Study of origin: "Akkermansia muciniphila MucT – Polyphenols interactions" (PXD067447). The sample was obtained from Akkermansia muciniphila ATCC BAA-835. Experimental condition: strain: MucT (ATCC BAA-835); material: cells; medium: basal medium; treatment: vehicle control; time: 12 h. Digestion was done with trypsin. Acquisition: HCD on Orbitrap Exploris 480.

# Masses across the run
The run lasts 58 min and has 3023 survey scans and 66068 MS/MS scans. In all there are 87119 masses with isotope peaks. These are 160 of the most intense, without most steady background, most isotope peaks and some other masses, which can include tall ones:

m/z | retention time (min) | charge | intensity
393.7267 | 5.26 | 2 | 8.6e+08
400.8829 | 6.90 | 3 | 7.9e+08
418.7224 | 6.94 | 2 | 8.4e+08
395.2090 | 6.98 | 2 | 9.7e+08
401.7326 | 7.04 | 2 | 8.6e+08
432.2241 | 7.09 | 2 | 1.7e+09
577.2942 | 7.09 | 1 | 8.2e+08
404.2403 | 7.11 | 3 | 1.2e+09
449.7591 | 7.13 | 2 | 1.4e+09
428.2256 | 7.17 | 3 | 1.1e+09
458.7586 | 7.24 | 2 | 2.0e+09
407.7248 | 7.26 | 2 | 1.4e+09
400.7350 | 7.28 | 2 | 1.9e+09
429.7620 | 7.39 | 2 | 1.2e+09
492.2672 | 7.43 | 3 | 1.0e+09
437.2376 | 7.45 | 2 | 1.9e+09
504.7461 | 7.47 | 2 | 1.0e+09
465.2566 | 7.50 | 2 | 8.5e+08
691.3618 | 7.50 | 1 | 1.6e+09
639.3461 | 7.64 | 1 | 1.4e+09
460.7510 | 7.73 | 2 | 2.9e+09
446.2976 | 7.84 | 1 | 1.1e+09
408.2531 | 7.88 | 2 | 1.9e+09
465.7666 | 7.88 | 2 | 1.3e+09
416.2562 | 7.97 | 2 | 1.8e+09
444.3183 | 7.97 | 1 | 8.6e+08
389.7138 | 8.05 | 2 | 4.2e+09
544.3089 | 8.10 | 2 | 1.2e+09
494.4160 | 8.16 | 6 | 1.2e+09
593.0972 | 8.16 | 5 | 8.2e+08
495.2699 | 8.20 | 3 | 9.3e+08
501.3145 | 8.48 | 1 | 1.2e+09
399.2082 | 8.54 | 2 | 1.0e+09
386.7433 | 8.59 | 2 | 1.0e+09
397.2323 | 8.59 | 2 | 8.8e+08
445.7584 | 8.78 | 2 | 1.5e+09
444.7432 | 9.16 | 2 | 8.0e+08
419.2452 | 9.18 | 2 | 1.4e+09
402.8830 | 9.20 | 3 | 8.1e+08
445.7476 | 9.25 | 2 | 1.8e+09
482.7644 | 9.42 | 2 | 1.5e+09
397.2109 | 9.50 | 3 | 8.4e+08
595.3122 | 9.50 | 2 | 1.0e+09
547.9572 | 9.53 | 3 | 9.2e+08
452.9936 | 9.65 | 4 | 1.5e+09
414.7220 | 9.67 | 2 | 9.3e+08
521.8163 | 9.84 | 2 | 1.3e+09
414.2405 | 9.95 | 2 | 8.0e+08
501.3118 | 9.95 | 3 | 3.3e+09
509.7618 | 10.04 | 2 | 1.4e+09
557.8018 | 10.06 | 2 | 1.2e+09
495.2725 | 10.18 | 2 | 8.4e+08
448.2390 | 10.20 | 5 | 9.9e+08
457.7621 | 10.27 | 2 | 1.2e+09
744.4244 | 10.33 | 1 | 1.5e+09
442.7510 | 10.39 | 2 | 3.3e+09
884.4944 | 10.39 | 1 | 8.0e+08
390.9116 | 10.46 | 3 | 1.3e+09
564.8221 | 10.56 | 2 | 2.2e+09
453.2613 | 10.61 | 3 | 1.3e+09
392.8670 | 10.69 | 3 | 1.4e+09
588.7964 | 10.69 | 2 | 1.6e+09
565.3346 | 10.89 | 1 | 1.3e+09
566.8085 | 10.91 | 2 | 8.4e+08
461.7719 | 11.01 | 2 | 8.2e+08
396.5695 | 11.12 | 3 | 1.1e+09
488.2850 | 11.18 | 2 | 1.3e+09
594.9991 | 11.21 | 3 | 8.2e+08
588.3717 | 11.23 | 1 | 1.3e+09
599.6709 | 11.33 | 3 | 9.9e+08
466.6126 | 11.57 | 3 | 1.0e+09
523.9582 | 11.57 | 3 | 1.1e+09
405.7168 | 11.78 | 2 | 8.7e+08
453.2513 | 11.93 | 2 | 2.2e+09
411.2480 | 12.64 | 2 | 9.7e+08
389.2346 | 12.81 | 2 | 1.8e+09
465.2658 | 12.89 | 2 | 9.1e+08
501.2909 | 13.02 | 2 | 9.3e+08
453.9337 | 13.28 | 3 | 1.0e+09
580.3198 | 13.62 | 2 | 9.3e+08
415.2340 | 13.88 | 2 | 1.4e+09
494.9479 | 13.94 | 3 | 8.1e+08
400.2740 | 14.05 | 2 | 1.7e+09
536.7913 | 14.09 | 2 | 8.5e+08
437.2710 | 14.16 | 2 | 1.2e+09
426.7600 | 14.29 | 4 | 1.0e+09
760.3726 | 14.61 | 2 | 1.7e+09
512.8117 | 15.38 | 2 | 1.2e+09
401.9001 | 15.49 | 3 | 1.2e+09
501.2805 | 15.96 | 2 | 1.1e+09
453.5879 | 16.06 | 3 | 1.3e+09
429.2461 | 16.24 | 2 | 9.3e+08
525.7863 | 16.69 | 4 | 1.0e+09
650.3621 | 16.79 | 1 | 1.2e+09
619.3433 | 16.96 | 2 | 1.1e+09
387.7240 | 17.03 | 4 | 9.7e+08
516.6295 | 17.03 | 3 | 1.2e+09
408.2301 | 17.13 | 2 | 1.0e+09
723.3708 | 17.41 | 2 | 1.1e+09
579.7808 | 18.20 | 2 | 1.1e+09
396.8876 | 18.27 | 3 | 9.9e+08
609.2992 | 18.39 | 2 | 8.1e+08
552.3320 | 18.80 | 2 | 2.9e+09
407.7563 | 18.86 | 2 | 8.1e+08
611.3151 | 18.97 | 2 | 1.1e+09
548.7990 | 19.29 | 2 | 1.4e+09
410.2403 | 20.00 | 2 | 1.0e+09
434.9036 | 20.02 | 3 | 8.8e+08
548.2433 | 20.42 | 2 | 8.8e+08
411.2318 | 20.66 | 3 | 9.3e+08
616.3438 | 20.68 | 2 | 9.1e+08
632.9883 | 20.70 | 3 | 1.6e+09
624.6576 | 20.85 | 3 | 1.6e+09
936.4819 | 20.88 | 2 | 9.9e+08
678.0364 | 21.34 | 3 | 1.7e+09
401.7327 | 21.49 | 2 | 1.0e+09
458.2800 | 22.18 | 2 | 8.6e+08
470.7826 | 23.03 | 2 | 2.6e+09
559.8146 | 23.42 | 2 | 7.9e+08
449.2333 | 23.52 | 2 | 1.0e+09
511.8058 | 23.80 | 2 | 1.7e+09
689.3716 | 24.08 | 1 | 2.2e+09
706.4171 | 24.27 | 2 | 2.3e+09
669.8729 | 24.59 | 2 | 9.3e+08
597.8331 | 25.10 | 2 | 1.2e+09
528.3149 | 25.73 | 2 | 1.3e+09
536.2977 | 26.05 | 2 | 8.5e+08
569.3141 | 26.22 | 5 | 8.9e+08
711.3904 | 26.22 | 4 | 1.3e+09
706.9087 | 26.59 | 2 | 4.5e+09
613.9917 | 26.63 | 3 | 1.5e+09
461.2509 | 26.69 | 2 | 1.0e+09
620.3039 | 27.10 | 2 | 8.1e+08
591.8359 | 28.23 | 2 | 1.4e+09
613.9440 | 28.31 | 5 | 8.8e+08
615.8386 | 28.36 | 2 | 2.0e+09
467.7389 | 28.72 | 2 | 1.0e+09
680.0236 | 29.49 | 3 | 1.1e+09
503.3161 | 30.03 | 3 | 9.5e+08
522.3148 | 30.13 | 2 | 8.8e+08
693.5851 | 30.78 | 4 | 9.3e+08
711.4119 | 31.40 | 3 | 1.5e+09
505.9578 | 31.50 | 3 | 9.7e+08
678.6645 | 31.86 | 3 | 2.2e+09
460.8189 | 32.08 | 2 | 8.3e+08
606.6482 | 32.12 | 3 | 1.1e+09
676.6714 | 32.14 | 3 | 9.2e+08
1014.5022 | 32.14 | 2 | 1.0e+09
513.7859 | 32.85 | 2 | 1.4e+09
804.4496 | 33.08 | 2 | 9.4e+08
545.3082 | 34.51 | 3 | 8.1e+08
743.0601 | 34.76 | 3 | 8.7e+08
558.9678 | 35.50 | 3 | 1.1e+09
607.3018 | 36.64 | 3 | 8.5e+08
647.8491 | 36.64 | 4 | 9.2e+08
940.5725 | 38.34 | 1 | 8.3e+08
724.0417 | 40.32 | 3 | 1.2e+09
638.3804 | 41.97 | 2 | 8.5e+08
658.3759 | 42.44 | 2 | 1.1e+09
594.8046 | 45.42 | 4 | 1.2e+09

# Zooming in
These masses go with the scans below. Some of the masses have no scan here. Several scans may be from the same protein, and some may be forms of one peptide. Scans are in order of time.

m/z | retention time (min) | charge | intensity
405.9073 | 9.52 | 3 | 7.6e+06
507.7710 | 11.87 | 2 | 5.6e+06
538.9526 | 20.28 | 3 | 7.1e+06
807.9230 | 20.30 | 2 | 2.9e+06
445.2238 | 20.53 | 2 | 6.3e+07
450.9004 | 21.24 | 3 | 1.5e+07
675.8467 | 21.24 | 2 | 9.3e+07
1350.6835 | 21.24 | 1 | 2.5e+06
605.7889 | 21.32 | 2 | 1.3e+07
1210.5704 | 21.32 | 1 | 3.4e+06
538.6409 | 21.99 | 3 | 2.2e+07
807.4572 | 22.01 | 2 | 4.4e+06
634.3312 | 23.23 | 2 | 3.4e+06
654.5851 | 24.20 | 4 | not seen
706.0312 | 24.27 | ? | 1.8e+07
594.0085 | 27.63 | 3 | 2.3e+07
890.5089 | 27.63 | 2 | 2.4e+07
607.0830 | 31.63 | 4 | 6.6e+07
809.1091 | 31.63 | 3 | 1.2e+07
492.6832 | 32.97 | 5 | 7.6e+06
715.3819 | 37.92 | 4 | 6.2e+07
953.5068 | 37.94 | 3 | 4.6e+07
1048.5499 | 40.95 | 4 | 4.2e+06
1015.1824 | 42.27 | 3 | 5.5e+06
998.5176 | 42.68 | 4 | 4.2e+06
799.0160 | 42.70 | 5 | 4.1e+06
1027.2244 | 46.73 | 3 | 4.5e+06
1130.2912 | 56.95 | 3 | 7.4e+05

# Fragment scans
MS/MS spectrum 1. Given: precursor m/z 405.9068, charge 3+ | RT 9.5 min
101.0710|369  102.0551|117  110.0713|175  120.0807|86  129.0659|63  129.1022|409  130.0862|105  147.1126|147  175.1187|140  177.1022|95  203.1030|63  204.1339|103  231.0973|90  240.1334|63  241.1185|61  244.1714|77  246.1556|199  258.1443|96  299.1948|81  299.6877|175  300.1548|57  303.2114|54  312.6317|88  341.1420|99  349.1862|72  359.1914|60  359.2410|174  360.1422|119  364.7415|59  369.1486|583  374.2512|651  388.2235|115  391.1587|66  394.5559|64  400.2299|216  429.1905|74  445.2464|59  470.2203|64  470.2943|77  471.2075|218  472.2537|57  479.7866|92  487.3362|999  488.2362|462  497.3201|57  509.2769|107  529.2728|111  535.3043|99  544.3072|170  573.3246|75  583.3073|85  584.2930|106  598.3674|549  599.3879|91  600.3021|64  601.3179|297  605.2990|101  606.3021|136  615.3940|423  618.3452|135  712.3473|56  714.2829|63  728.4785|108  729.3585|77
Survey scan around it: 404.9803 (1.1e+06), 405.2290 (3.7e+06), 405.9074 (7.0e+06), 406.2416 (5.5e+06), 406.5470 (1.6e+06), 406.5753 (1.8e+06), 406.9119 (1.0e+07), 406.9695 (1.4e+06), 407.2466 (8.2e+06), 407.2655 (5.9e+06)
Candidate: KETELQIARK
Certainty: confident
Source protein: Band 7 protein (Amuc_1175, B2URB5)
Fragment annotation: 101.07 is immonium Q; 102.06 is immonium E; 129.10 is y1-H2O; 130.09 is y1-NH3; 147.11 is y1; 203.10 is int. ET-CO; 231.10 is int. ET; 240.13 is b2-H2O; 241.12 is b2-NH3; 244.17 is y4^2; 258.14 is b2; 299.69 is y5-NH3^2; 303.21 is y2; 359.19 is b3; 360.14 is int. ETE; 364.74 is y6^2; 374.25 is y3; 400.23 is prec-NH3^3; 470.22 is b4-H2O; 471.21 is b4-NH3; 479.79 is y8^2; 487.34 is y4; 488.24 is b4; 535.30 is b9^2; 544.31 is y9^2; 573.32 is a5; 583.31 is b5-H2O; 584.29 is b5-NH3; 598.37 is y5-NH3; 601.32 is b5; 615.39 is y5; 712.35 is b6-NH3; 728.48 is y6

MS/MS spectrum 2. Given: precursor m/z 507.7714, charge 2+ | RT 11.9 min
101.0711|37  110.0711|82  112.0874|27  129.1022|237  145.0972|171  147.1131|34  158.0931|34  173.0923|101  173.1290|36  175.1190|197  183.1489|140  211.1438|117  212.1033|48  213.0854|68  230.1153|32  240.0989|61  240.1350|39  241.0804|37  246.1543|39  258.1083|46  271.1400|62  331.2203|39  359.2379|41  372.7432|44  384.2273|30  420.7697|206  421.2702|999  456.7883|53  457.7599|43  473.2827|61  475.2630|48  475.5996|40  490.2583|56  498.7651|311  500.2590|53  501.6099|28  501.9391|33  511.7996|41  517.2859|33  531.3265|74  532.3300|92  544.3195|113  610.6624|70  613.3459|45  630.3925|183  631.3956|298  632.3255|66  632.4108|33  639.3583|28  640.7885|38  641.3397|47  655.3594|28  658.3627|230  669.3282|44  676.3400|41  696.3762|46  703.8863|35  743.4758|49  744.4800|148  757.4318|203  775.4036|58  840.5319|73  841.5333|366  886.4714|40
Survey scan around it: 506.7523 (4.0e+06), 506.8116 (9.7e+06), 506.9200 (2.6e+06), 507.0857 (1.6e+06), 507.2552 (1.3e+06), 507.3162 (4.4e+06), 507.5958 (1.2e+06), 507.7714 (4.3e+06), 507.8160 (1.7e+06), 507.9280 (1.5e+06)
Candidate: QEVNANLAR
Certainty: confident
Source protein: Band 7 protein (Amuc_1175, B2URB5)
Fragment annotation: 101.07 is a1; 112.09 is immonium R-NH3; 158.09 is y1-NH3; 175.12 is y1; 230.12 is a2; 240.10 is b2-H2O; 241.08 is b2-NH3; 246.15 is y2; 258.11 is b2; 359.24 is y3; 473.28 is y4; 498.77 is prec-H2O^2; 544.32 is y5; 641.34 is y6-NH3; 658.36 is y6; 757.43 is y7; 886.47 is y8
Apparently also in the isolation window: TAPLVEKVR/2 at m/z 506.81, with 173.09 is b2; 531.33 is y4; 630.39 is y5; 743.48 is y6; 840.53 is y7

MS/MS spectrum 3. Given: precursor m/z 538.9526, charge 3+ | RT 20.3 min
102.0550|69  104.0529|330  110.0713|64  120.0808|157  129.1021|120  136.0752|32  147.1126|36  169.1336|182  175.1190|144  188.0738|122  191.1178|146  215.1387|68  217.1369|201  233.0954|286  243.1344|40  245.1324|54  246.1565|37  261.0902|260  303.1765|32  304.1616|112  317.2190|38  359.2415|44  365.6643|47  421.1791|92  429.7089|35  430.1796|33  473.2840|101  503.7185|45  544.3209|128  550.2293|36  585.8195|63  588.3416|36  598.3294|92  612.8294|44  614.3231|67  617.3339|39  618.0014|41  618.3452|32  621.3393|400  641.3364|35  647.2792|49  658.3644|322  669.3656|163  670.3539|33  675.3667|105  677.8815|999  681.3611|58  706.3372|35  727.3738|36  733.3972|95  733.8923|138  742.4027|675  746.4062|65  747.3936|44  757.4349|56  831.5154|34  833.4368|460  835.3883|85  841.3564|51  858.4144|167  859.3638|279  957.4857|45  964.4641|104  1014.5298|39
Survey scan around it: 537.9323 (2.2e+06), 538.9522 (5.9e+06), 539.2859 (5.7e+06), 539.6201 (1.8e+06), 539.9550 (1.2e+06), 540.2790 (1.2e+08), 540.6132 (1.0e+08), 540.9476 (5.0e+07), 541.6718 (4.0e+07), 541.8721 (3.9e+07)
Relative to scan 2, the neutral mass is about 600.31 Da heavier. The peaks in common include scan 2's y1, y2, y3, y4, y5, y6 and y7. Moved by the same mass: that scan's b2 to 858.41 (b7 here).
Candidate: MEIARQEVNANLAR
Certainty: confident
Source protein: Band 7 protein (Amuc_1175, B2URB5)
Fragment annotation: 102.06 is immonium E; 104.05 is immonium M; 175.12 is y1; 215.14 is int. EI-CO; 233.10 is a2; 243.13 is int. EI; 246.16 is y2; 261.09 is b2; 359.24 is y3; 429.71 is b7^2; 473.28 is y4; 544.32 is y5; 585.82 is y10^2; 612.83 is y11-NH3^2; 621.34 is y11^2; 641.34 is y6-NH3; 658.36 is y6; 669.37 is y12-NH3^2; 677.88 is y12^2; 733.40 is y13-H2O^2; 733.89 is y13-NH3^2; 742.40 is y13^2; 757.43 is y7; 858.41 is b7; 957.49 is b8; 1014.53 is y9

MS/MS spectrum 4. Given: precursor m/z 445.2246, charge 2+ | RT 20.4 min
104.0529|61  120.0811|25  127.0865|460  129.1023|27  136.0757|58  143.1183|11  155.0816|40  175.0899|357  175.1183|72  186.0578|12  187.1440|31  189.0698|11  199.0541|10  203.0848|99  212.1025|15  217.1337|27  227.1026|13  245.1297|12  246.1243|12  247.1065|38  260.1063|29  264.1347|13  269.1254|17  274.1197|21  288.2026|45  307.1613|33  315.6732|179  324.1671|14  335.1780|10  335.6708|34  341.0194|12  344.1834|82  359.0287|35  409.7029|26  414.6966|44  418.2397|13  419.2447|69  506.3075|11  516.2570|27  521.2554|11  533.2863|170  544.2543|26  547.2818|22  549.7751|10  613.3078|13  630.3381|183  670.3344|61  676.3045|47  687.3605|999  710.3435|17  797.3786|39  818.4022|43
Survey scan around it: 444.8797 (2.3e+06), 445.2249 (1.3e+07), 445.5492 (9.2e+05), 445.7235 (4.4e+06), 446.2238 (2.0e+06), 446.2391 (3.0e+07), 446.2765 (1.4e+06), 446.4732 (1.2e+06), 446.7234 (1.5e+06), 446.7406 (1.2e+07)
Candidate: AMGPNMLR
Certainty: confident
Source protein: Band 7 protein (Amuc_1175, B2URB5)
Fragment annotation: 104.05 is immonium M; 127.09 is int. GP-CO; 155.08 is int. GP; 175.09 is a2; 175.12 is y1; 189.07 is int. MG; 203.08 is b2; 212.10 is int. PN; 245.13 is int. ML; 260.11 is b3; 269.13 is int. GPN; 288.20 is y2; 307.16 is y5-NH3^2; 315.67 is y5^2; 335.67 is y6-NH3^2; 344.18 is y6^2; 409.70 is y7^2; 419.24 is y3; 516.26 is y4-NH3; 533.29 is y4; 613.31 is y5-NH3; 630.34 is y5; 670.33 is y6-NH3; 687.36 is y6; 818.40 is y7
Apparently also in the isolation window: QYPFSYEDRK/3 at m/z 444.88, with 418.24 is y3; 547.28 is y4; 710.34 is y5; 797.38 is y6

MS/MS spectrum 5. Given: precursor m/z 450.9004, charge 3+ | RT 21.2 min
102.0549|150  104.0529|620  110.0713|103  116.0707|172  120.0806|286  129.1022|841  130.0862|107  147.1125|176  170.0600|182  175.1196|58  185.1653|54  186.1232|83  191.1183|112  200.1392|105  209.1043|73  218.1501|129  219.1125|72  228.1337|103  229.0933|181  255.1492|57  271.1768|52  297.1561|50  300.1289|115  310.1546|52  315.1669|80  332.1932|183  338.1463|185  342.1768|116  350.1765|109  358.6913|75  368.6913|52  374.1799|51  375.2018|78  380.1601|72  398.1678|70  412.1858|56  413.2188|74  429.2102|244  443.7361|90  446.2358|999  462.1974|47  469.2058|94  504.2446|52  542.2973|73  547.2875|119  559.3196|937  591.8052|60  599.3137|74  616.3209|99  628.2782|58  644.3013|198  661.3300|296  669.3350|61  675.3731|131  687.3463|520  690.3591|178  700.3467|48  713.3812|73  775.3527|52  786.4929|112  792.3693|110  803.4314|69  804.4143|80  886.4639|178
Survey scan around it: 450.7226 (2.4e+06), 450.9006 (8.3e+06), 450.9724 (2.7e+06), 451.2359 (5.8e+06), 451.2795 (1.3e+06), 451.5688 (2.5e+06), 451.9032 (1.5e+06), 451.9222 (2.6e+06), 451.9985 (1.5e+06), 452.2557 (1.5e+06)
Candidate: AKAFENMLNNAK
Certainty: confident
Source protein: Band 7 protein (Amuc_1175, B2URB5)
Fragment annotation: 102.05 is immonium E; 104.05 is immonium M; 120.08 is immonium F; 129.10 is y1-H2O; 130.09 is y1-NH3; 147.11 is y1; 191.12 is int. AF-CO; 200.14 is b2; 218.15 is y2; 219.11 is int. AF; 228.13 is int. LN; 229.09 is int. NN; 271.18 is b3; 300.13 is int. NNA; 315.17 is y3-NH3; 332.19 is y3; 342.18 is int. LNN; 429.21 is y4-NH3; 446.24 is y4; 462.20 is int. AFEN; 542.30 is y5-NH3; 547.29 is b5; 559.32 is y5; 644.30 is b6-NH3; 661.33 is b6; 690.36 is y6; 792.37 is b7

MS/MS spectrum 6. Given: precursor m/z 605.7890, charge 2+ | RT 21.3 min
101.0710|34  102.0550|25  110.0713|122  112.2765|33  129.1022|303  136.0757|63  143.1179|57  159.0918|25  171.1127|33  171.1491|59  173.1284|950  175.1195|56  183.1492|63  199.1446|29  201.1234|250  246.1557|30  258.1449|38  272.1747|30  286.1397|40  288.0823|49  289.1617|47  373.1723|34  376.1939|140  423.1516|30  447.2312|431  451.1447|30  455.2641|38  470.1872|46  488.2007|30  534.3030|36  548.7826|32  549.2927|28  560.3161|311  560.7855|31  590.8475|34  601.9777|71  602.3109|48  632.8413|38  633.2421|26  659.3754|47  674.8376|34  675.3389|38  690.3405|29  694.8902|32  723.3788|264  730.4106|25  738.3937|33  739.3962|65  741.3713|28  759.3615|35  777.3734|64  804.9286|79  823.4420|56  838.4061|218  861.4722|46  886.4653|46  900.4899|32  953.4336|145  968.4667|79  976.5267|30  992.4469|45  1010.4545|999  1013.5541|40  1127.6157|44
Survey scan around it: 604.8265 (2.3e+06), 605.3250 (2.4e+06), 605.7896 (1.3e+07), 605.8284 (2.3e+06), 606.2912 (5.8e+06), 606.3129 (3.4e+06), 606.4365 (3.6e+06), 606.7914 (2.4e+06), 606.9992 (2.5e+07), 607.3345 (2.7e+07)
Candidate: SLGDDYIASGGR
Certainty: confident
Source protein: Sulfate transporter/antisigma-factor antagonist STAS (Amuc_1122, B2UR63)
Fragment annotation: 136.08 is immonium Y; 143.12 is int. LG-CO; 171.11 is int. LG; 173.13 is a2; 175.12 is y1; 201.12 is b2; 258.14 is b3; 286.14 is int. LGD; 288.08 is int. GDD; 289.16 is y3; 373.17 is b4; 376.19 is y4; 447.23 is y5; 451.14 is int. GDDY; 470.19 is b5-H2O; 488.20 is b5; 560.32 is y6; 723.38 is y7; 838.41 is y8; 953.43 is y9; 992.45 is y10-H2O; 1010.45 is y10

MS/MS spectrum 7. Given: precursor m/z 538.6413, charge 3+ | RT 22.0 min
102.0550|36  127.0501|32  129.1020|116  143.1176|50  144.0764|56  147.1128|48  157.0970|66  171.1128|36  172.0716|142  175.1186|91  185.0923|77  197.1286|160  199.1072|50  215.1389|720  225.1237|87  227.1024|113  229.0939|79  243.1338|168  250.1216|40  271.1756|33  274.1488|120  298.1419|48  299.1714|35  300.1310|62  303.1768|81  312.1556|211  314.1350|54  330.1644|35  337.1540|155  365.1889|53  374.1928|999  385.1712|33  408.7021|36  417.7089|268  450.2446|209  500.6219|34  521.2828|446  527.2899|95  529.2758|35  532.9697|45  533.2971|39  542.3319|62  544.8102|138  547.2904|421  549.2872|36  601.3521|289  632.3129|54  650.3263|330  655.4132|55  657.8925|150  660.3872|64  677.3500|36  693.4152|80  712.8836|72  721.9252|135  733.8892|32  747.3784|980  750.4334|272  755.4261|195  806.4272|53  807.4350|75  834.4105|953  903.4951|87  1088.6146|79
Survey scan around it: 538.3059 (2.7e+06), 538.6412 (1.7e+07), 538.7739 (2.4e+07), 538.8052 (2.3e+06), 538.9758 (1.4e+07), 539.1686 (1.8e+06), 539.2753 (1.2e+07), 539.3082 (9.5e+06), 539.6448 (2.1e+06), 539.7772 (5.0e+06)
Candidate: NGGAILGKDKLPISCK
Certainty: confident
Source protein: Band 7 protein (Amuc_1175, B2URB5)
Fragment annotation: 129.10 is y1-H2O; 144.08 is a2; 147.11 is y1; 172.07 is b2; 229.09 is b3; 250.12 is y2; 274.15 is y5^2; 299.17 is int. GGAI; 300.13 is b4; 337.15 is y3; 500.62 is y15^3; 529.28 is y5-H2O; 532.97 is prec-NH3^3; 544.81 is y10^2; 547.29 is y5; 601.35 is y11^2; 657.89 is y12^2; 693.42 is y13^2; 721.93 is y14^2; 750.43 is y15^2; 903.50 is y8; 1088.61 is y10
Apparently also in the isolation window: EISPEAFQR/2 at m/z 538.77, with 175.12 is y1; 243.13 is b2; 303.18 is y2; 330.16 is b3; 450.24 is y3; 521.28 is y4; 650.33 is y5; 747.38 is y6; 834.41 is y7

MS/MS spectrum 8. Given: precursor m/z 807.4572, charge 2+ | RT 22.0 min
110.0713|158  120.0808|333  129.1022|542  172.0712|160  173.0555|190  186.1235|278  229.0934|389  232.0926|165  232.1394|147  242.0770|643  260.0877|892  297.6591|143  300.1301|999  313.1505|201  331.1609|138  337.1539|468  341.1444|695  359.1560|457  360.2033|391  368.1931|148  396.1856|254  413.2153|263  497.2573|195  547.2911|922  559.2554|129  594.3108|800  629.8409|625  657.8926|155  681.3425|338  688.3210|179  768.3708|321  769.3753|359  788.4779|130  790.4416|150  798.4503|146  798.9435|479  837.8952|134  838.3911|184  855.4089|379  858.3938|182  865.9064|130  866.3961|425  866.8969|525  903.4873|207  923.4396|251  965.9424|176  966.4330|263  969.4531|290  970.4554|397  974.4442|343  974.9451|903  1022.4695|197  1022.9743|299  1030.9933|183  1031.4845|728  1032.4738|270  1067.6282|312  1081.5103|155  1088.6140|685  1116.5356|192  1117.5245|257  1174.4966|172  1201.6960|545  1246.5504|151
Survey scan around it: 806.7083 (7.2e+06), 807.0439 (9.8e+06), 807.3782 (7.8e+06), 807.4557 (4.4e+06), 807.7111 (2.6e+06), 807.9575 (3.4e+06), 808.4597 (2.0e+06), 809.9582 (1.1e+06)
The same neutral mass as scan 7, at another charge and at about the same time. The peaks in common include scan 7's b2, b3, b4, y3, y5, y8, y10 and y12^2.
Candidate: NGGAILGKDKLPISCK
Certainty: confident
Source protein: Band 7 protein (Amuc_1175, B2URB5)
Fragment annotation: 129.10 is y1-H2O; 172.07 is b2; 229.09 is b3; 300.13 is b4; 337.15 is y3; 396.19 is b5-NH3; 413.22 is b5; 547.29 is y5; 657.89 is y12^2; 788.48 is y7; 798.45 is prec-H2O^2; 798.94 is prec-NH3^2; 903.49 is y8; 1067.63 is b11; 1088.61 is y10; 1201.70 is y11
Apparently also in the isolation window: DGSVICIGKGNEEFNSSSPHGAGR/3 at m/z 806.71, with 173.06 is b2; 232.14 is y2; 260.09 is b3; 359.16 is b4; 497.26 is y5; 594.31 is y6; 681.34 is y7; 768.37 is y8; 855.41 is y9; 969.45 is y10

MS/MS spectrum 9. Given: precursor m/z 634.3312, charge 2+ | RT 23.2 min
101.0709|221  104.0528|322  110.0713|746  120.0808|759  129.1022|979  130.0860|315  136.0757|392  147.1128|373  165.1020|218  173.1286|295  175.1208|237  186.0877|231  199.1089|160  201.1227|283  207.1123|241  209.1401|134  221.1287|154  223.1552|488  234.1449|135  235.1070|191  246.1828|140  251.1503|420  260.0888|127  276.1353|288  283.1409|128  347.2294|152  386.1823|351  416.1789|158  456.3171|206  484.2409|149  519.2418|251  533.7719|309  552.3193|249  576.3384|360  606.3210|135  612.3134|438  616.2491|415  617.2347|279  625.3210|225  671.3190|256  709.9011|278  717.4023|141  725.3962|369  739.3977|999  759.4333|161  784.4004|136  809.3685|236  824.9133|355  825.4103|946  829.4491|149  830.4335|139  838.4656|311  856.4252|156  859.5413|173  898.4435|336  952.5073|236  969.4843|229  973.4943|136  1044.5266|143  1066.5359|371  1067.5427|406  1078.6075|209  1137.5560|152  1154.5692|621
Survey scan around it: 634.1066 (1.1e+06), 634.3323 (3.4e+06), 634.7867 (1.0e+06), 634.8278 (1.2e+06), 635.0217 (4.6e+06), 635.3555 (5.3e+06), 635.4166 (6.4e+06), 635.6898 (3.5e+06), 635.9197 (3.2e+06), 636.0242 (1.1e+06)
Candidate: ISDNVYTQLSK
Certainty: confident
Source protein: Band 7 protein (Amuc_1175, B2URB5)
Fragment annotation: 101.07 is immonium Q; 129.10 is y1-H2O; 130.09 is y1-NH3; 136.08 is immonium Y; 147.11 is y1; 173.13 is a2; 201.12 is b2; 234.14 is y2; 347.23 is y3; 416.18 is int. SDNV; 576.34 is y5; 625.32 is prec-H2O^2; 739.40 is y6; 838.47 is y7; 952.51 is y8; 1067.54 is y9; 1154.57 is y10
Apparently also in the isolation window: TTPANLTYMTR/2 at m/z 634.82, with 175.12 is y1; 671.32 is y5; 784.40 is y6; 898.44 is y7; 969.48 is y8; 1066.54 is y9

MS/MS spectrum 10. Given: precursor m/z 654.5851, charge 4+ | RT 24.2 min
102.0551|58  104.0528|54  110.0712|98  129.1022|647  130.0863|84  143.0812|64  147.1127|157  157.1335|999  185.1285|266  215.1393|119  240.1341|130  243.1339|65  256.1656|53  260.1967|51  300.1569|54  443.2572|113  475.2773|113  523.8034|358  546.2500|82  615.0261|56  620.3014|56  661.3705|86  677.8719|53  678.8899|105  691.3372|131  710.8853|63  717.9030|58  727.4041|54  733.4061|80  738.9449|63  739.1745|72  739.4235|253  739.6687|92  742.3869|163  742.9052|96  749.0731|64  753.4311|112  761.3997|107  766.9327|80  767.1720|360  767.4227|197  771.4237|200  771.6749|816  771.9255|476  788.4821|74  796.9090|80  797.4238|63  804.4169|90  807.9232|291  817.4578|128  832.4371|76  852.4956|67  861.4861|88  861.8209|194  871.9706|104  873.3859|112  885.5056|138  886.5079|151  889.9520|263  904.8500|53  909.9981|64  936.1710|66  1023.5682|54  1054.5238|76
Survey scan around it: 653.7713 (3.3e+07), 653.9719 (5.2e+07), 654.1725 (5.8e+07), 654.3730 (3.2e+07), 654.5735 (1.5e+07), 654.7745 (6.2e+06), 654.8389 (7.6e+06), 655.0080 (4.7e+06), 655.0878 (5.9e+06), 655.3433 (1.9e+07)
Candidate: ARGEAEGAMKMEIARQEVNANLAR
Certainty: possible
Source protein: Band 7 protein (Amuc_1175, B2URB5), if the peptide is right
Fragment annotation: 102.06 is immonium E; 104.05 is immonium M; 620.30 is b17^3; 691.34 is b19^3; 807.92 is y14^2; 871.97 is y15^2; 873.39 is b9

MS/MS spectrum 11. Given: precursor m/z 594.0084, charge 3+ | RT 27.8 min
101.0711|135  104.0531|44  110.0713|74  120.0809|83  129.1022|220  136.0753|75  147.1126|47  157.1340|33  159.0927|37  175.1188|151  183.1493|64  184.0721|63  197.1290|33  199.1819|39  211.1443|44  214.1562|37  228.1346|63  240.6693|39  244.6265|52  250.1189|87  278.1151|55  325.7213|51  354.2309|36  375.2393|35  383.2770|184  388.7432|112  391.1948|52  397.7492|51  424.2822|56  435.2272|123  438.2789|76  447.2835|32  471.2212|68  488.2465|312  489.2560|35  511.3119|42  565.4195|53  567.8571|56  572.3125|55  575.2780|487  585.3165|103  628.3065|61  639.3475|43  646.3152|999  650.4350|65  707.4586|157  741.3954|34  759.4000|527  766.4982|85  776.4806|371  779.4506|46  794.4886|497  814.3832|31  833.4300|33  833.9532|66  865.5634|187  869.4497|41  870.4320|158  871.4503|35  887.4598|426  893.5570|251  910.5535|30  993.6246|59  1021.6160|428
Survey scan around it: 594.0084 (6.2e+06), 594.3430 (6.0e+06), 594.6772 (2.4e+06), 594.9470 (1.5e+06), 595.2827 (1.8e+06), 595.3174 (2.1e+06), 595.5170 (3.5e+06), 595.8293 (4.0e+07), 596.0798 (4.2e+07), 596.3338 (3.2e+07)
Candidate: RLLPIGGSVQIASPSER
Certainty: confident
Source protein: Sulfate transporter/antisigma-factor antagonist STAS (Amuc_1122, B2UR63)
Fragment annotation: 101.07 is immonium Q; 175.12 is y1; 183.15 is int. LP-CO; 211.14 is int. LP; 228.13 is int. VQ; 240.67 is b4^2; 244.63 is y4^2; 325.72 is b6^2; 354.23 is b7^2; 383.28 is b3; 388.74 is b8-H2O^2; 391.19 is y3; 397.75 is b8^2; 435.23 is y8-H2O^2; 438.28 is b9-H2O^2; 447.28 is b9^2; 471.22 is y4-NH3; 488.25 is y4; 511.31 is b10^2; 567.86 is b11^2; 575.28 is y5; 628.31 is y6-H2O; 646.32 is y6; 650.44 is b6; 707.46 is b7; 741.40 is y7-H2O; 759.40 is y7; 766.50 is a8; 776.48 is b8-H2O; 794.49 is b8; 865.56 is a9; 869.45 is y8-H2O; 870.43 is y8-NH3; 887.46 is y8; 893.56 is b9; 993.62 is a10; 1021.62 is b10

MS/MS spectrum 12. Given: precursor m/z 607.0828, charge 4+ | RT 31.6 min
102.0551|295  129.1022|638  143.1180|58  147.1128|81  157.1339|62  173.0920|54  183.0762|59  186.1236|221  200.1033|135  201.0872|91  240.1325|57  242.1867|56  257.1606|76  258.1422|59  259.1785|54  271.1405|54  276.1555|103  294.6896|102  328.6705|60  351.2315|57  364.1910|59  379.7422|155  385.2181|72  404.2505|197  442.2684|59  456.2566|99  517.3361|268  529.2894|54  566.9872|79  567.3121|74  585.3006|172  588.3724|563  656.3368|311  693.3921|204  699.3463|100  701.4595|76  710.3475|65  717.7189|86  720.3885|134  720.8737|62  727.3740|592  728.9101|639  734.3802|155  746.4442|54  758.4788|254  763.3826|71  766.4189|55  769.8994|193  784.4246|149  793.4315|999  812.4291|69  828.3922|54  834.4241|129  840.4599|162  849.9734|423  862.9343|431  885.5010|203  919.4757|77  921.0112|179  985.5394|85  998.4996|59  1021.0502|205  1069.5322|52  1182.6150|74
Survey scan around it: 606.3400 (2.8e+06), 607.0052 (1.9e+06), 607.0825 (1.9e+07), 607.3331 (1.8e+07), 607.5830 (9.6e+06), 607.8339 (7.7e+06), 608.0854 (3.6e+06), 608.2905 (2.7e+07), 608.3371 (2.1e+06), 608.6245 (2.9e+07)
Candidate: GKAQAEAALEAARAEAEGLALKEK
Certainty: confident
Source protein: Band 7 protein (Amuc_1175, B2URB5)
Fragment annotation: 102.06 is immonium E; 129.10 is y1-H2O; 147.11 is y1; 173.09 is int. AE-CO; 183.08 is int. AE-H2O; 186.12 is b2; 200.10 is int. AQ; 201.09 is int. AE; 240.13 is b3-NH3; 242.19 is int. LK; 257.16 is b3; 258.14 is y2-H2O; 271.14 is int. AQA; 276.16 is y2; 294.69 is y5^2; 328.67 is b7^2; 351.23 is y6^2; 364.19 is b8^2; 379.74 is y7^2; 385.22 is b4; 404.25 is y3; 442.27 is int. ALKE; 456.26 is b5; 517.34 is y4; 529.29 is y15^3; 566.99 is y16^3; 585.30 is b6; 588.37 is y5; 656.34 is b7; 693.39 is y13^2; 701.46 is y6; 710.35 is b8-NH3; 727.37 is b8; 728.91 is y14^2; 734.38 is b15^2; 758.48 is y7; 769.90 is b16^2; 784.42 is y15-H2O^2; 793.43 is y15^2; 834.42 is b17^2; 840.46 is b9; 849.97 is y16^2; 862.93 is b18^2; 919.48 is b19^2; 921.01 is y18^2; 985.54 is y19^2; 1021.05 is y20^2

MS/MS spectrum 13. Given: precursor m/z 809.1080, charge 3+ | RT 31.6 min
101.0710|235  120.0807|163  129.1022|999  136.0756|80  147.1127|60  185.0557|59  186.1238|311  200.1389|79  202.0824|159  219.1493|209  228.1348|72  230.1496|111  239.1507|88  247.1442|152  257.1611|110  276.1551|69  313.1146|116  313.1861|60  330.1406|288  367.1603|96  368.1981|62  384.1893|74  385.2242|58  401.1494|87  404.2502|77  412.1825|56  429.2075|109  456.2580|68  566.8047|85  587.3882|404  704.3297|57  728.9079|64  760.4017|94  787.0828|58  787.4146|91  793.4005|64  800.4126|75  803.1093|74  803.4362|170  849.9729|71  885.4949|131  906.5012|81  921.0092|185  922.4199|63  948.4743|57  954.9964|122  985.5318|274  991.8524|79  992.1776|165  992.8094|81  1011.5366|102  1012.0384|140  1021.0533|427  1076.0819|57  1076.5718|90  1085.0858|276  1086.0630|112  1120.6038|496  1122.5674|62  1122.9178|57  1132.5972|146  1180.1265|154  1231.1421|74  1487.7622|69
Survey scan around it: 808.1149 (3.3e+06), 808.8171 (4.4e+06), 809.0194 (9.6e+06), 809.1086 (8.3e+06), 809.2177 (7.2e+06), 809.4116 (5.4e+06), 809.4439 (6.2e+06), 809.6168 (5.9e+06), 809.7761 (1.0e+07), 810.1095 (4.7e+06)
Same neutral mass as scan 12, in a different charge state and at about the same time. Recurring here: scan 12's y1, y2, y3, y14^2, y16^2, y18^2, y19^2 and y20^2.
Candidate: GKAQAEAALEAARAEAEGLALKEK
Certainty: confident
Source protein: Band 7 protein (Amuc_1175, B2URB5)
Fragment annotation: 101.07 is immonium Q; 120.08 is b3-H2O^2; 129.10 is y1-H2O; 147.11 is y1; 186.12 is b2; 200.14 is int. KA; 239.15 is b3-H2O; 257.16 is b3; 276.16 is y2; 368.20 is b4-NH3; 385.22 is b4; 404.25 is y3; 456.26 is b5; 728.91 is y14^2; 803.11 is prec-H2O^3; 803.44 is prec-NH3^3; 849.97 is y16^2; 885.49 is y17^2; 921.01 is y18^2; 955.00 is b20^2; 985.53 is y19^2; 1011.54 is b21^2; 1012.04 is y20-H2O^2; 1021.05 is y20^2; 1076.08 is y21-H2O^2; 1076.57 is y21-NH3^2; 1085.09 is y21^2; 1120.60 is y22^2

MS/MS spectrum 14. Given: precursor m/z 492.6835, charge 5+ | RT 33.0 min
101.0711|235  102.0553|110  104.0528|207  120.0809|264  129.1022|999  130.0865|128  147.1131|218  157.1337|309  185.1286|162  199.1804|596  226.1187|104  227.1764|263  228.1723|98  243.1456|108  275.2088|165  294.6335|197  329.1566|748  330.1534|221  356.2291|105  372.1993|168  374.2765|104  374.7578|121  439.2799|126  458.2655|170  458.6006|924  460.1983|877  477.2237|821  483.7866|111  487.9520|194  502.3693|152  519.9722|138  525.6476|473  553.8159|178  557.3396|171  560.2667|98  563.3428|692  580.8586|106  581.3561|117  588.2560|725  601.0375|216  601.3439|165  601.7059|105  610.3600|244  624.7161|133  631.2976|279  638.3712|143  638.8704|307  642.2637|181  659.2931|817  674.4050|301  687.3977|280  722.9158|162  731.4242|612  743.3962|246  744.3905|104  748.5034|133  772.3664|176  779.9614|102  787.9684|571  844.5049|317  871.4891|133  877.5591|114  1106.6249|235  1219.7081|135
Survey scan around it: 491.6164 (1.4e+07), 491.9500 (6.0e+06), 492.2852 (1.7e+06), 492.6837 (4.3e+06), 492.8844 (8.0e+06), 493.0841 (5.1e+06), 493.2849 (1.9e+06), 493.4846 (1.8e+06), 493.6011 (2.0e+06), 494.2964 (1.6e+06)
Candidate: unknown

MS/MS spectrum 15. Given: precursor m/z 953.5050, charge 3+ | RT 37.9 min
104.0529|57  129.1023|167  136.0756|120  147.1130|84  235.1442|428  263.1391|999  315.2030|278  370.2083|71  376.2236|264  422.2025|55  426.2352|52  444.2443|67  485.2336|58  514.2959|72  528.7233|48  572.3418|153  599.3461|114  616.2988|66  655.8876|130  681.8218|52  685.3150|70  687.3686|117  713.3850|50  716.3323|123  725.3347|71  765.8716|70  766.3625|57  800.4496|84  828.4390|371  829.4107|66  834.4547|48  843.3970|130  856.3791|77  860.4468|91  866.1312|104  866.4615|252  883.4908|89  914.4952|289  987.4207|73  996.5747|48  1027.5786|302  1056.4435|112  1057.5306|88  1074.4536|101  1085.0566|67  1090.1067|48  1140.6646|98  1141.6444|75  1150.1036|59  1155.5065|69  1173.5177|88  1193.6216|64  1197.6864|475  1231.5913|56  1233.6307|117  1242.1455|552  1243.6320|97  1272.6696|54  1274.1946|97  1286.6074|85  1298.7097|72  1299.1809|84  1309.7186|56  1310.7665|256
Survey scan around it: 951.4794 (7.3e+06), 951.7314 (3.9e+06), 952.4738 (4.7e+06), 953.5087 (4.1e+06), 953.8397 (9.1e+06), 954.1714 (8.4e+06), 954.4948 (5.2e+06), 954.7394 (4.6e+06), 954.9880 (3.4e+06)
Candidate: VYLPSGKDAEGNMSVLGILNLDKEPAK
Certainty: confident
Source protein: Band 7 protein (Amuc_1175, B2URB5)
Fragment annotation: 104.05 is immonium M; 129.10 is y1-H2O; 136.08 is immonium Y; 147.11 is y1; 235.14 is a2; 263.14 is b2; 315.20 is y3; 370.21 is int. PSGK; 376.22 is b3; 426.24 is y4-H2O; 444.24 is y4; 485.23 is int. PSGKD; 514.30 is y9^2; 572.34 is y5; 599.35 is y11^2; 616.30 is b12^2; 655.89 is y12^2; 681.82 is b13^2; 687.37 is y6; 716.33 is b14-H2O^2; 725.33 is b14^2; 765.87 is b15-H2O^2; 766.36 is b15-NH3^2; 800.45 is y7; 860.45 is b8; 866.13 is y25^3; 866.46 is y25^3 isotope; 914.50 is y8; 1027.58 is y9; 1140.66 is y10; 1150.10 is y22^2; 1193.62 is y23^2; 1197.69 is y11; 1231.59 is b12; 1233.63 is y24-NH3^2; 1242.15 is y24^2; 1310.77 is y12

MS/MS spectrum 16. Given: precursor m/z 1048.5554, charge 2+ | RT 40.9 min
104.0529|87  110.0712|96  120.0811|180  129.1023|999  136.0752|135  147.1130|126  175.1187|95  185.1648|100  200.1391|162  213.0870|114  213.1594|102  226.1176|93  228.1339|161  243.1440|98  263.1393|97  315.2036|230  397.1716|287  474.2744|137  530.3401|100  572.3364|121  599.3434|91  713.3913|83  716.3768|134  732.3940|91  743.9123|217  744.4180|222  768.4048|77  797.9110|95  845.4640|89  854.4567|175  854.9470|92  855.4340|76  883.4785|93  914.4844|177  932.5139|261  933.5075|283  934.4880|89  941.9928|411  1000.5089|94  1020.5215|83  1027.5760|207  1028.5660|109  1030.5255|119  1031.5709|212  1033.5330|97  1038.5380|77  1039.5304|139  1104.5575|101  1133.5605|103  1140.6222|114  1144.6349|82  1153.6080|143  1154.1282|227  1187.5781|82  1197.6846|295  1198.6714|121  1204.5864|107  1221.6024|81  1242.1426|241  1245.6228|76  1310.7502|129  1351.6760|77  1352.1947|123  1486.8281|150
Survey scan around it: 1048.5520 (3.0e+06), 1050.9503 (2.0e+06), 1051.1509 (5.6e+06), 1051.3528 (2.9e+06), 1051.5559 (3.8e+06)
Candidate: AKAFENMLNNAKVYLPSGK as its M+1 isotope
Certainty: likely
Source protein: Band 7 protein (Amuc_1175, B2URB5), if the peptide is right
Fragment annotation: 104.05 is immonium M; 120.08 is immonium F; 129.10 is y1-H2O; 136.08 is immonium Y; 147.11 is y1; 200.14 is b2; 716.38 is b13^2; 797.91 is b14^2; 845.46 is b15-H2O^2; 854.46 is b15^2; 1039.53 is prec-NH3^2; 1133.56 is b10; 1187.58 is b11-NH3; 1204.59 is b11

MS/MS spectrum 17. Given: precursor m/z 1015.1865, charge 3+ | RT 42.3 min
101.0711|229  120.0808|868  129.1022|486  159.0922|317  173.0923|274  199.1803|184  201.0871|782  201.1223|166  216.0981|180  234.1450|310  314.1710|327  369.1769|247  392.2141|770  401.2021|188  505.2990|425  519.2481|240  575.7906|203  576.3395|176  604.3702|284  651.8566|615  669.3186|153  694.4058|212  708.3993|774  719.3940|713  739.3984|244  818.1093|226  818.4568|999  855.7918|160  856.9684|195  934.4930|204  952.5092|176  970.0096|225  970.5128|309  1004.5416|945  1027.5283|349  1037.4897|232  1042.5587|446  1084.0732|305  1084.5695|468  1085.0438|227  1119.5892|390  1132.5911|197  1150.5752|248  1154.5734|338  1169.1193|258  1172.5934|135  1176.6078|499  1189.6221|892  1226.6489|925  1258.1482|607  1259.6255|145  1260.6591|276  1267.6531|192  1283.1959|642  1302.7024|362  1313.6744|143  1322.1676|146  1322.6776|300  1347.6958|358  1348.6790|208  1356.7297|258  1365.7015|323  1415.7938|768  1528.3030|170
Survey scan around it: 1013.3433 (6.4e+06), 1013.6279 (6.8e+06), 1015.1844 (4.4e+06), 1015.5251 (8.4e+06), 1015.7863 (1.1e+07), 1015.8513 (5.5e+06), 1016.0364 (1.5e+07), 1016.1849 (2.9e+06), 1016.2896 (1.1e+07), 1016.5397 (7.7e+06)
Against scan 9, this peptide measures about 1775.89 Da heavier. The peaks in common include that scan's y2, y5, y6, y8 and y10.
Candidate: AELSQYNALDASGSLQKISDNVYTQLSK
Certainty: probable
Source protein: Band 7 protein (Amuc_1175, B2URB5)
Fragment annotation: 101.07 is immonium Q; 129.10 is y1-H2O; 173.09 is a2; 201.09 is b2; 216.10 is int. ASG; 234.15 is y2; 314.17 is b3; 401.20 is b4; 576.34 is y5; 739.40 is y6; 934.49 is y17^2; 952.51 is y8; 970.01 is y18^2; 970.51 is y18^2 isotope; 1027.53 is y19^2; 1084.07 is y20^2; 1084.57 is y20^2 isotope; 1119.59 is y21^2; 1154.57 is y10; 1176.61 is y22^2; 1258.15 is y23^2; 1267.65 is y11; 1322.17 is y24^2; 1322.68 is y24^2 isotope
Apparently also in the isolation window: LLKEFRVEASELPAEGAKDPGVDLFSAGQWVDVIGTSK/4 at m/z 1015.54, with 392.21 is y4; 505.30 is y5; 604.37 is y6; 719.39 is y7; 1004.54 is y9; 1189.62 is y11; 1260.66 is y12; 1302.70 is b11; 1347.70 is y13; 1415.79 is b12

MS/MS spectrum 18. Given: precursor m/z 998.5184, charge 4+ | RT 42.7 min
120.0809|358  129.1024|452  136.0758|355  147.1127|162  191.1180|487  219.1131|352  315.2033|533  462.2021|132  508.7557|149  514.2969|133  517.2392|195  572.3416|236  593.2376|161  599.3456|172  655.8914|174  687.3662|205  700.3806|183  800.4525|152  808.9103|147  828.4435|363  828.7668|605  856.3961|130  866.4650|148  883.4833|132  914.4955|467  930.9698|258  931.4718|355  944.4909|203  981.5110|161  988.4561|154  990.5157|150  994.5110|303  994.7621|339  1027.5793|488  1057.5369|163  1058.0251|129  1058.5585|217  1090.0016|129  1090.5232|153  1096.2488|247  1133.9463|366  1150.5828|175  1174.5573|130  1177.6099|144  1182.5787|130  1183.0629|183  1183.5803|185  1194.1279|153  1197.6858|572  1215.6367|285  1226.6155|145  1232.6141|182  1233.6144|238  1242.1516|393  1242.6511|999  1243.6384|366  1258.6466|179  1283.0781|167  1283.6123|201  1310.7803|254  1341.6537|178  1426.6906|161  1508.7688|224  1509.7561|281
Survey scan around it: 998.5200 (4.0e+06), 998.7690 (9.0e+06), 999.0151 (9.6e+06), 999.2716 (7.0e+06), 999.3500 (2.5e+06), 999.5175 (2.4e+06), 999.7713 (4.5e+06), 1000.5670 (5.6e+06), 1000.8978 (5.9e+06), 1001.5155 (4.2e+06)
Relative to scan 15, this peptide measures about 1132.55 Da heavier. Shared peaks include scan 15's y8, y9, y9^2, y11, y11^2, y12, y12^2 and y24^2. Moved by the same mass, divided by the ion's charge: that scan's b3 to 1508.77 (b13 here), b12^2 to 1182.58 (b22^2 here).
Candidate: AFENMLNNAKVYLPSGKDAEGNMSVLGILNLDKEPAK
Certainty: probable
Source protein: Band 7 protein (Amuc_1175, B2URB5)
Fragment annotation: 120.08 is immonium F; 129.10 is y1-H2O; 136.08 is immonium Y; 147.11 is y1; 191.12 is a2; 219.11 is b2; 315.20 is y3; 462.20 is b4; 514.30 is y9^2; 572.34 is y5; 593.24 is b5; 599.35 is y11^2; 655.89 is y12^2; 687.37 is y6; 800.45 is y7; 828.44 is y24^3; 914.50 is y8; 930.97 is b17-NH3^2; 931.47 is b17-NH3^2 isotope; 1027.58 is y9; 1057.54 is y20^2; 1182.58 is b22^2; 1197.69 is y11; 1232.61 is b11; 1233.61 is y24-NH3^2; 1242.15 is y24^2; 1242.65 is y24^2 isotope; 1258.65 is b35^3; 1283.08 is b24-NH3^2; 1310.78 is y12; 1508.77 is b13

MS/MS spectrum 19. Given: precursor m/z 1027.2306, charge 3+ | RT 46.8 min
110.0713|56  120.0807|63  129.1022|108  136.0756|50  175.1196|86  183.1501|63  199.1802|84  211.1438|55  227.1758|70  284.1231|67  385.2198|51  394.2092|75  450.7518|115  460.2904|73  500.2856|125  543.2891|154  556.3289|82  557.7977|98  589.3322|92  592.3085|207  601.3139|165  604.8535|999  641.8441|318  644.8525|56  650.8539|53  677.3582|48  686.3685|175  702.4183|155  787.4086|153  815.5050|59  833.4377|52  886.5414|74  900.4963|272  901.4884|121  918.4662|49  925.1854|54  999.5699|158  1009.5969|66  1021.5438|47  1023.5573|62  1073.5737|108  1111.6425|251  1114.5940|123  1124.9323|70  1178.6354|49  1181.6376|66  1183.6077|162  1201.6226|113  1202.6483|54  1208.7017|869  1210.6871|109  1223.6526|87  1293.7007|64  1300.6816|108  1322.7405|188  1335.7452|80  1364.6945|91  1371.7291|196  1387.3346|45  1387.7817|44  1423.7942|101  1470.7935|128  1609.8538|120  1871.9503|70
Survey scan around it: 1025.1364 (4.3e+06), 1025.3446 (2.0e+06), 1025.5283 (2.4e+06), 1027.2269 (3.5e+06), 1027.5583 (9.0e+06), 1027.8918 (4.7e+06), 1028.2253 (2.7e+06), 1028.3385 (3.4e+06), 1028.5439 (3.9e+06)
Candidate: RLDGTPFIVDSVAVGETNPPQAIIESVVR
Certainty: probable
Source protein: Band 7 protein (Amuc_1175, B2URB5)
Fragment annotation: 120.08 is immonium F; 175.12 is y1; 199.18 is int. II-CO; 227.18 is int. II; 385.22 is b3; 394.21 is b7^2; 450.75 is b8^2; 460.29 is y4; 500.29 is b9^2; 543.29 is b5; 556.33 is y10^2; 557.80 is b10^2; 589.33 is y5; 592.31 is b11-H2O^2; 601.31 is b11^2; 604.85 is y11^2; 641.84 is b12-H2O^2; 650.85 is b12^2; 677.36 is b13-H2O^2; 686.37 is b13^2; 702.42 is y6; 787.41 is b7; 815.51 is y7; 886.54 is y8; 900.50 is b8; 999.57 is b9; 1021.54 is prec-NH3^3; 1111.64 is y10; 1114.59 is b10; 1183.61 is b11-H2O; 1201.62 is b11; 1208.70 is y11; 1300.68 is b12; 1322.74 is y12; 1371.73 is b13; 1423.79 is y13; 1470.79 is b14; 1609.85 is y15; 1871.95 is b18

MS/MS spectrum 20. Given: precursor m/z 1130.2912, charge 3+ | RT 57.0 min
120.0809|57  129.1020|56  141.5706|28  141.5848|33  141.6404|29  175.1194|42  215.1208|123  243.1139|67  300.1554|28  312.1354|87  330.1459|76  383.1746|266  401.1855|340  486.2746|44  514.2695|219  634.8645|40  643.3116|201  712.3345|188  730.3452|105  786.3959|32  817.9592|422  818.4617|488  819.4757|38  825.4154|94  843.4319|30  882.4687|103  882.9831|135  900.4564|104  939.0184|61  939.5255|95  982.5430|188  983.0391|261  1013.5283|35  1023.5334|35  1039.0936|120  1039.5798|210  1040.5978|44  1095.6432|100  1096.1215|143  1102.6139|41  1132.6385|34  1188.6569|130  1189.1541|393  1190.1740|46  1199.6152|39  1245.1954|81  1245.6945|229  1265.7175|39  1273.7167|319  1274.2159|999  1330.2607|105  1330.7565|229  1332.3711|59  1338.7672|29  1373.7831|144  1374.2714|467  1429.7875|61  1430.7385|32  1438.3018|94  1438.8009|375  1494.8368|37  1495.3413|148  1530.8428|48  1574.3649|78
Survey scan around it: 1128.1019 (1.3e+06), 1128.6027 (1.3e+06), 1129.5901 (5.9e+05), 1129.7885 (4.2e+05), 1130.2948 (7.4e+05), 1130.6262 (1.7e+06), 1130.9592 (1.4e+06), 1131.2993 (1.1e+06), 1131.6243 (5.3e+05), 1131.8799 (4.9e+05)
Candidate: [+26.0157]-CLSALESLGLDALLSIEPPTAPWRGKVEQIR
Certainty: probable
Source protein: Sulfate transporter/antisigma-factor antagonist STAS (Amuc_1122, B2UR63)
Fragment annotation: 175.12 is y1; 215.12 is a2; 243.11 is b2; 300.16 is int. LDA; 312.14 is b3-H2O; 330.15 is b3; 383.17 is b4-H2O; 401.19 is b4; 486.27 is a5; 514.27 is b5; 634.86 is y10^2; 643.31 is b6; 712.33 is b7-H2O; 730.35 is b7; 817.96 is y14^2; 818.46 is y14^2 isotope; 825.42 is b8-H2O; 843.43 is b8; 882.47 is y15^2; 900.46 is b9; 939.02 is y16^2; 939.53 is y16^2 isotope; 982.54 is y17^2; 983.04 is y17^2 isotope; 1013.53 is b10; 1039.09 is y18^2; 1095.64 is y19^2; 1188.66 is y21^2; 1199.62 is b12; 1245.20 is y22^2; 1245.69 is y22^2 isotope; 1273.72 is y23^2; 1330.26 is y24^2; 1330.76 is y24^2 isotope; 1373.78 is y25^2; 1429.79 is y26-NH3^2; 1438.30 is y26^2; 1494.84 is y27^2

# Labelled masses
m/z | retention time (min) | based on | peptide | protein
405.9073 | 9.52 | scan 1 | KETELQIARK | Band 7 protein (B2URB5)
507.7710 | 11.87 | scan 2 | QEVNANLAR | Band 7 protein (B2URB5)
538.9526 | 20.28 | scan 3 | MEIARQEVNANLAR | Band 7 protein (B2URB5)
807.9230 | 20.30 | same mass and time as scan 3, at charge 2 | MEIARQEVNANLAR | Band 7 protein (B2URB5)
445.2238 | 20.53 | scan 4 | AMGPNMLR | Band 7 protein (B2URB5)
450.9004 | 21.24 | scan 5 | AKAFENMLNNAK | Band 7 protein (B2URB5)
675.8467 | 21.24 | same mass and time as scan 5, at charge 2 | AKAFENMLNNAK | Band 7 protein (B2URB5)
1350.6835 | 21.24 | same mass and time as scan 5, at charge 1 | AKAFENMLNNAK | Band 7 protein (B2URB5)
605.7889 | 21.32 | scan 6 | SLGDDYIASGGR | Sulfate transporter/antisigma-factor antagonist STAS (B2UR63)
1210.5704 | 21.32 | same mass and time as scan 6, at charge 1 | SLGDDYIASGGR | Sulfate transporter/antisigma-factor antagonist STAS (B2UR63)
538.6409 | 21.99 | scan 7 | NGGAILGKDKLPISCK | Band 7 protein (B2URB5)
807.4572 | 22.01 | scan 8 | NGGAILGKDKLPISCK | Band 7 protein (B2URB5)
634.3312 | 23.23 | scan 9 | ISDNVYTQLSK | Band 7 protein (B2URB5)
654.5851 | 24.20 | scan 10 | ARGEAEGAMKMEIARQEVNANLAR (uncertain) | Band 7 protein (B2URB5), if the peptide is right
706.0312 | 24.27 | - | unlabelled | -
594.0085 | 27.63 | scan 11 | RLLPIGGSVQIASPSER | Sulfate transporter/antisigma-factor antagonist STAS (B2UR63)
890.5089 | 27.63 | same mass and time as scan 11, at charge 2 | RLLPIGGSVQIASPSER | Sulfate transporter/antisigma-factor antagonist STAS (B2UR63)
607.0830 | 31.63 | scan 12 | GKAQAEAALEAARAEAEGLALKEK | Band 7 protein (B2URB5)
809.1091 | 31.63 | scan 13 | GKAQAEAALEAARAEAEGLALKEK | Band 7 protein (B2URB5)
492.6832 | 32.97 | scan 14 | unlabelled | -
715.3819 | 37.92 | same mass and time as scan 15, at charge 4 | VYLPSGKDAEGNMSVLGILNLDKEPAK | Band 7 protein (B2URB5)
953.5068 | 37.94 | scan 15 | VYLPSGKDAEGNMSVLGILNLDKEPAK | Band 7 protein (B2URB5)
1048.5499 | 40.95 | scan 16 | AKAFENMLNNAKVYLPSGK as its M+1 isotope (uncertain) | Band 7 protein (B2URB5), if the peptide is right
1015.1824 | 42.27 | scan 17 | AELSQYNALDASGSLQKISDNVYTQLSK | Band 7 protein (B2URB5)
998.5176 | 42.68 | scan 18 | AFENMLNNAKVYLPSGKDAEGNMSVLGILNLDKEPAK | Band 7 protein (B2URB5)
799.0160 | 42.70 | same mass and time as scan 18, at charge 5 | AFENMLNNAKVYLPSGKDAEGNMSVLGILNLDKEPAK | Band 7 protein (B2URB5)
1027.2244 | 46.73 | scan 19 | RLDGTPFIVDSVAVGETNPPQAIIESVVR | Band 7 protein (B2URB5)
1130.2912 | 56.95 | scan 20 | [+26.0157]-CLSALESLGLDALLSIEPPTAPWRGKVEQIR | Sulfate transporter/antisigma-factor antagonist STAS (B2UR63)

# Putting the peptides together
- Scans 1, 2, 3, 4, 5, 7, 8, 9, 12, 13, 15, 17, 18 and 19: 12 peptides of Band 7 protein (Amuc_1175, B2URB5). These scans cover residues 91-106, 162-218, 229-238, 255-268 and 280-350 of its 350 residues. Scans 10 and 16 may belong here too.
- Scans 6, 11 and 20: 3 peptides of Sulfate transporter/antisigma-factor antagonist STAS (Amuc_1122, B2UR63). These scans cover residues 34-45 and 71-118 of its 175 residues.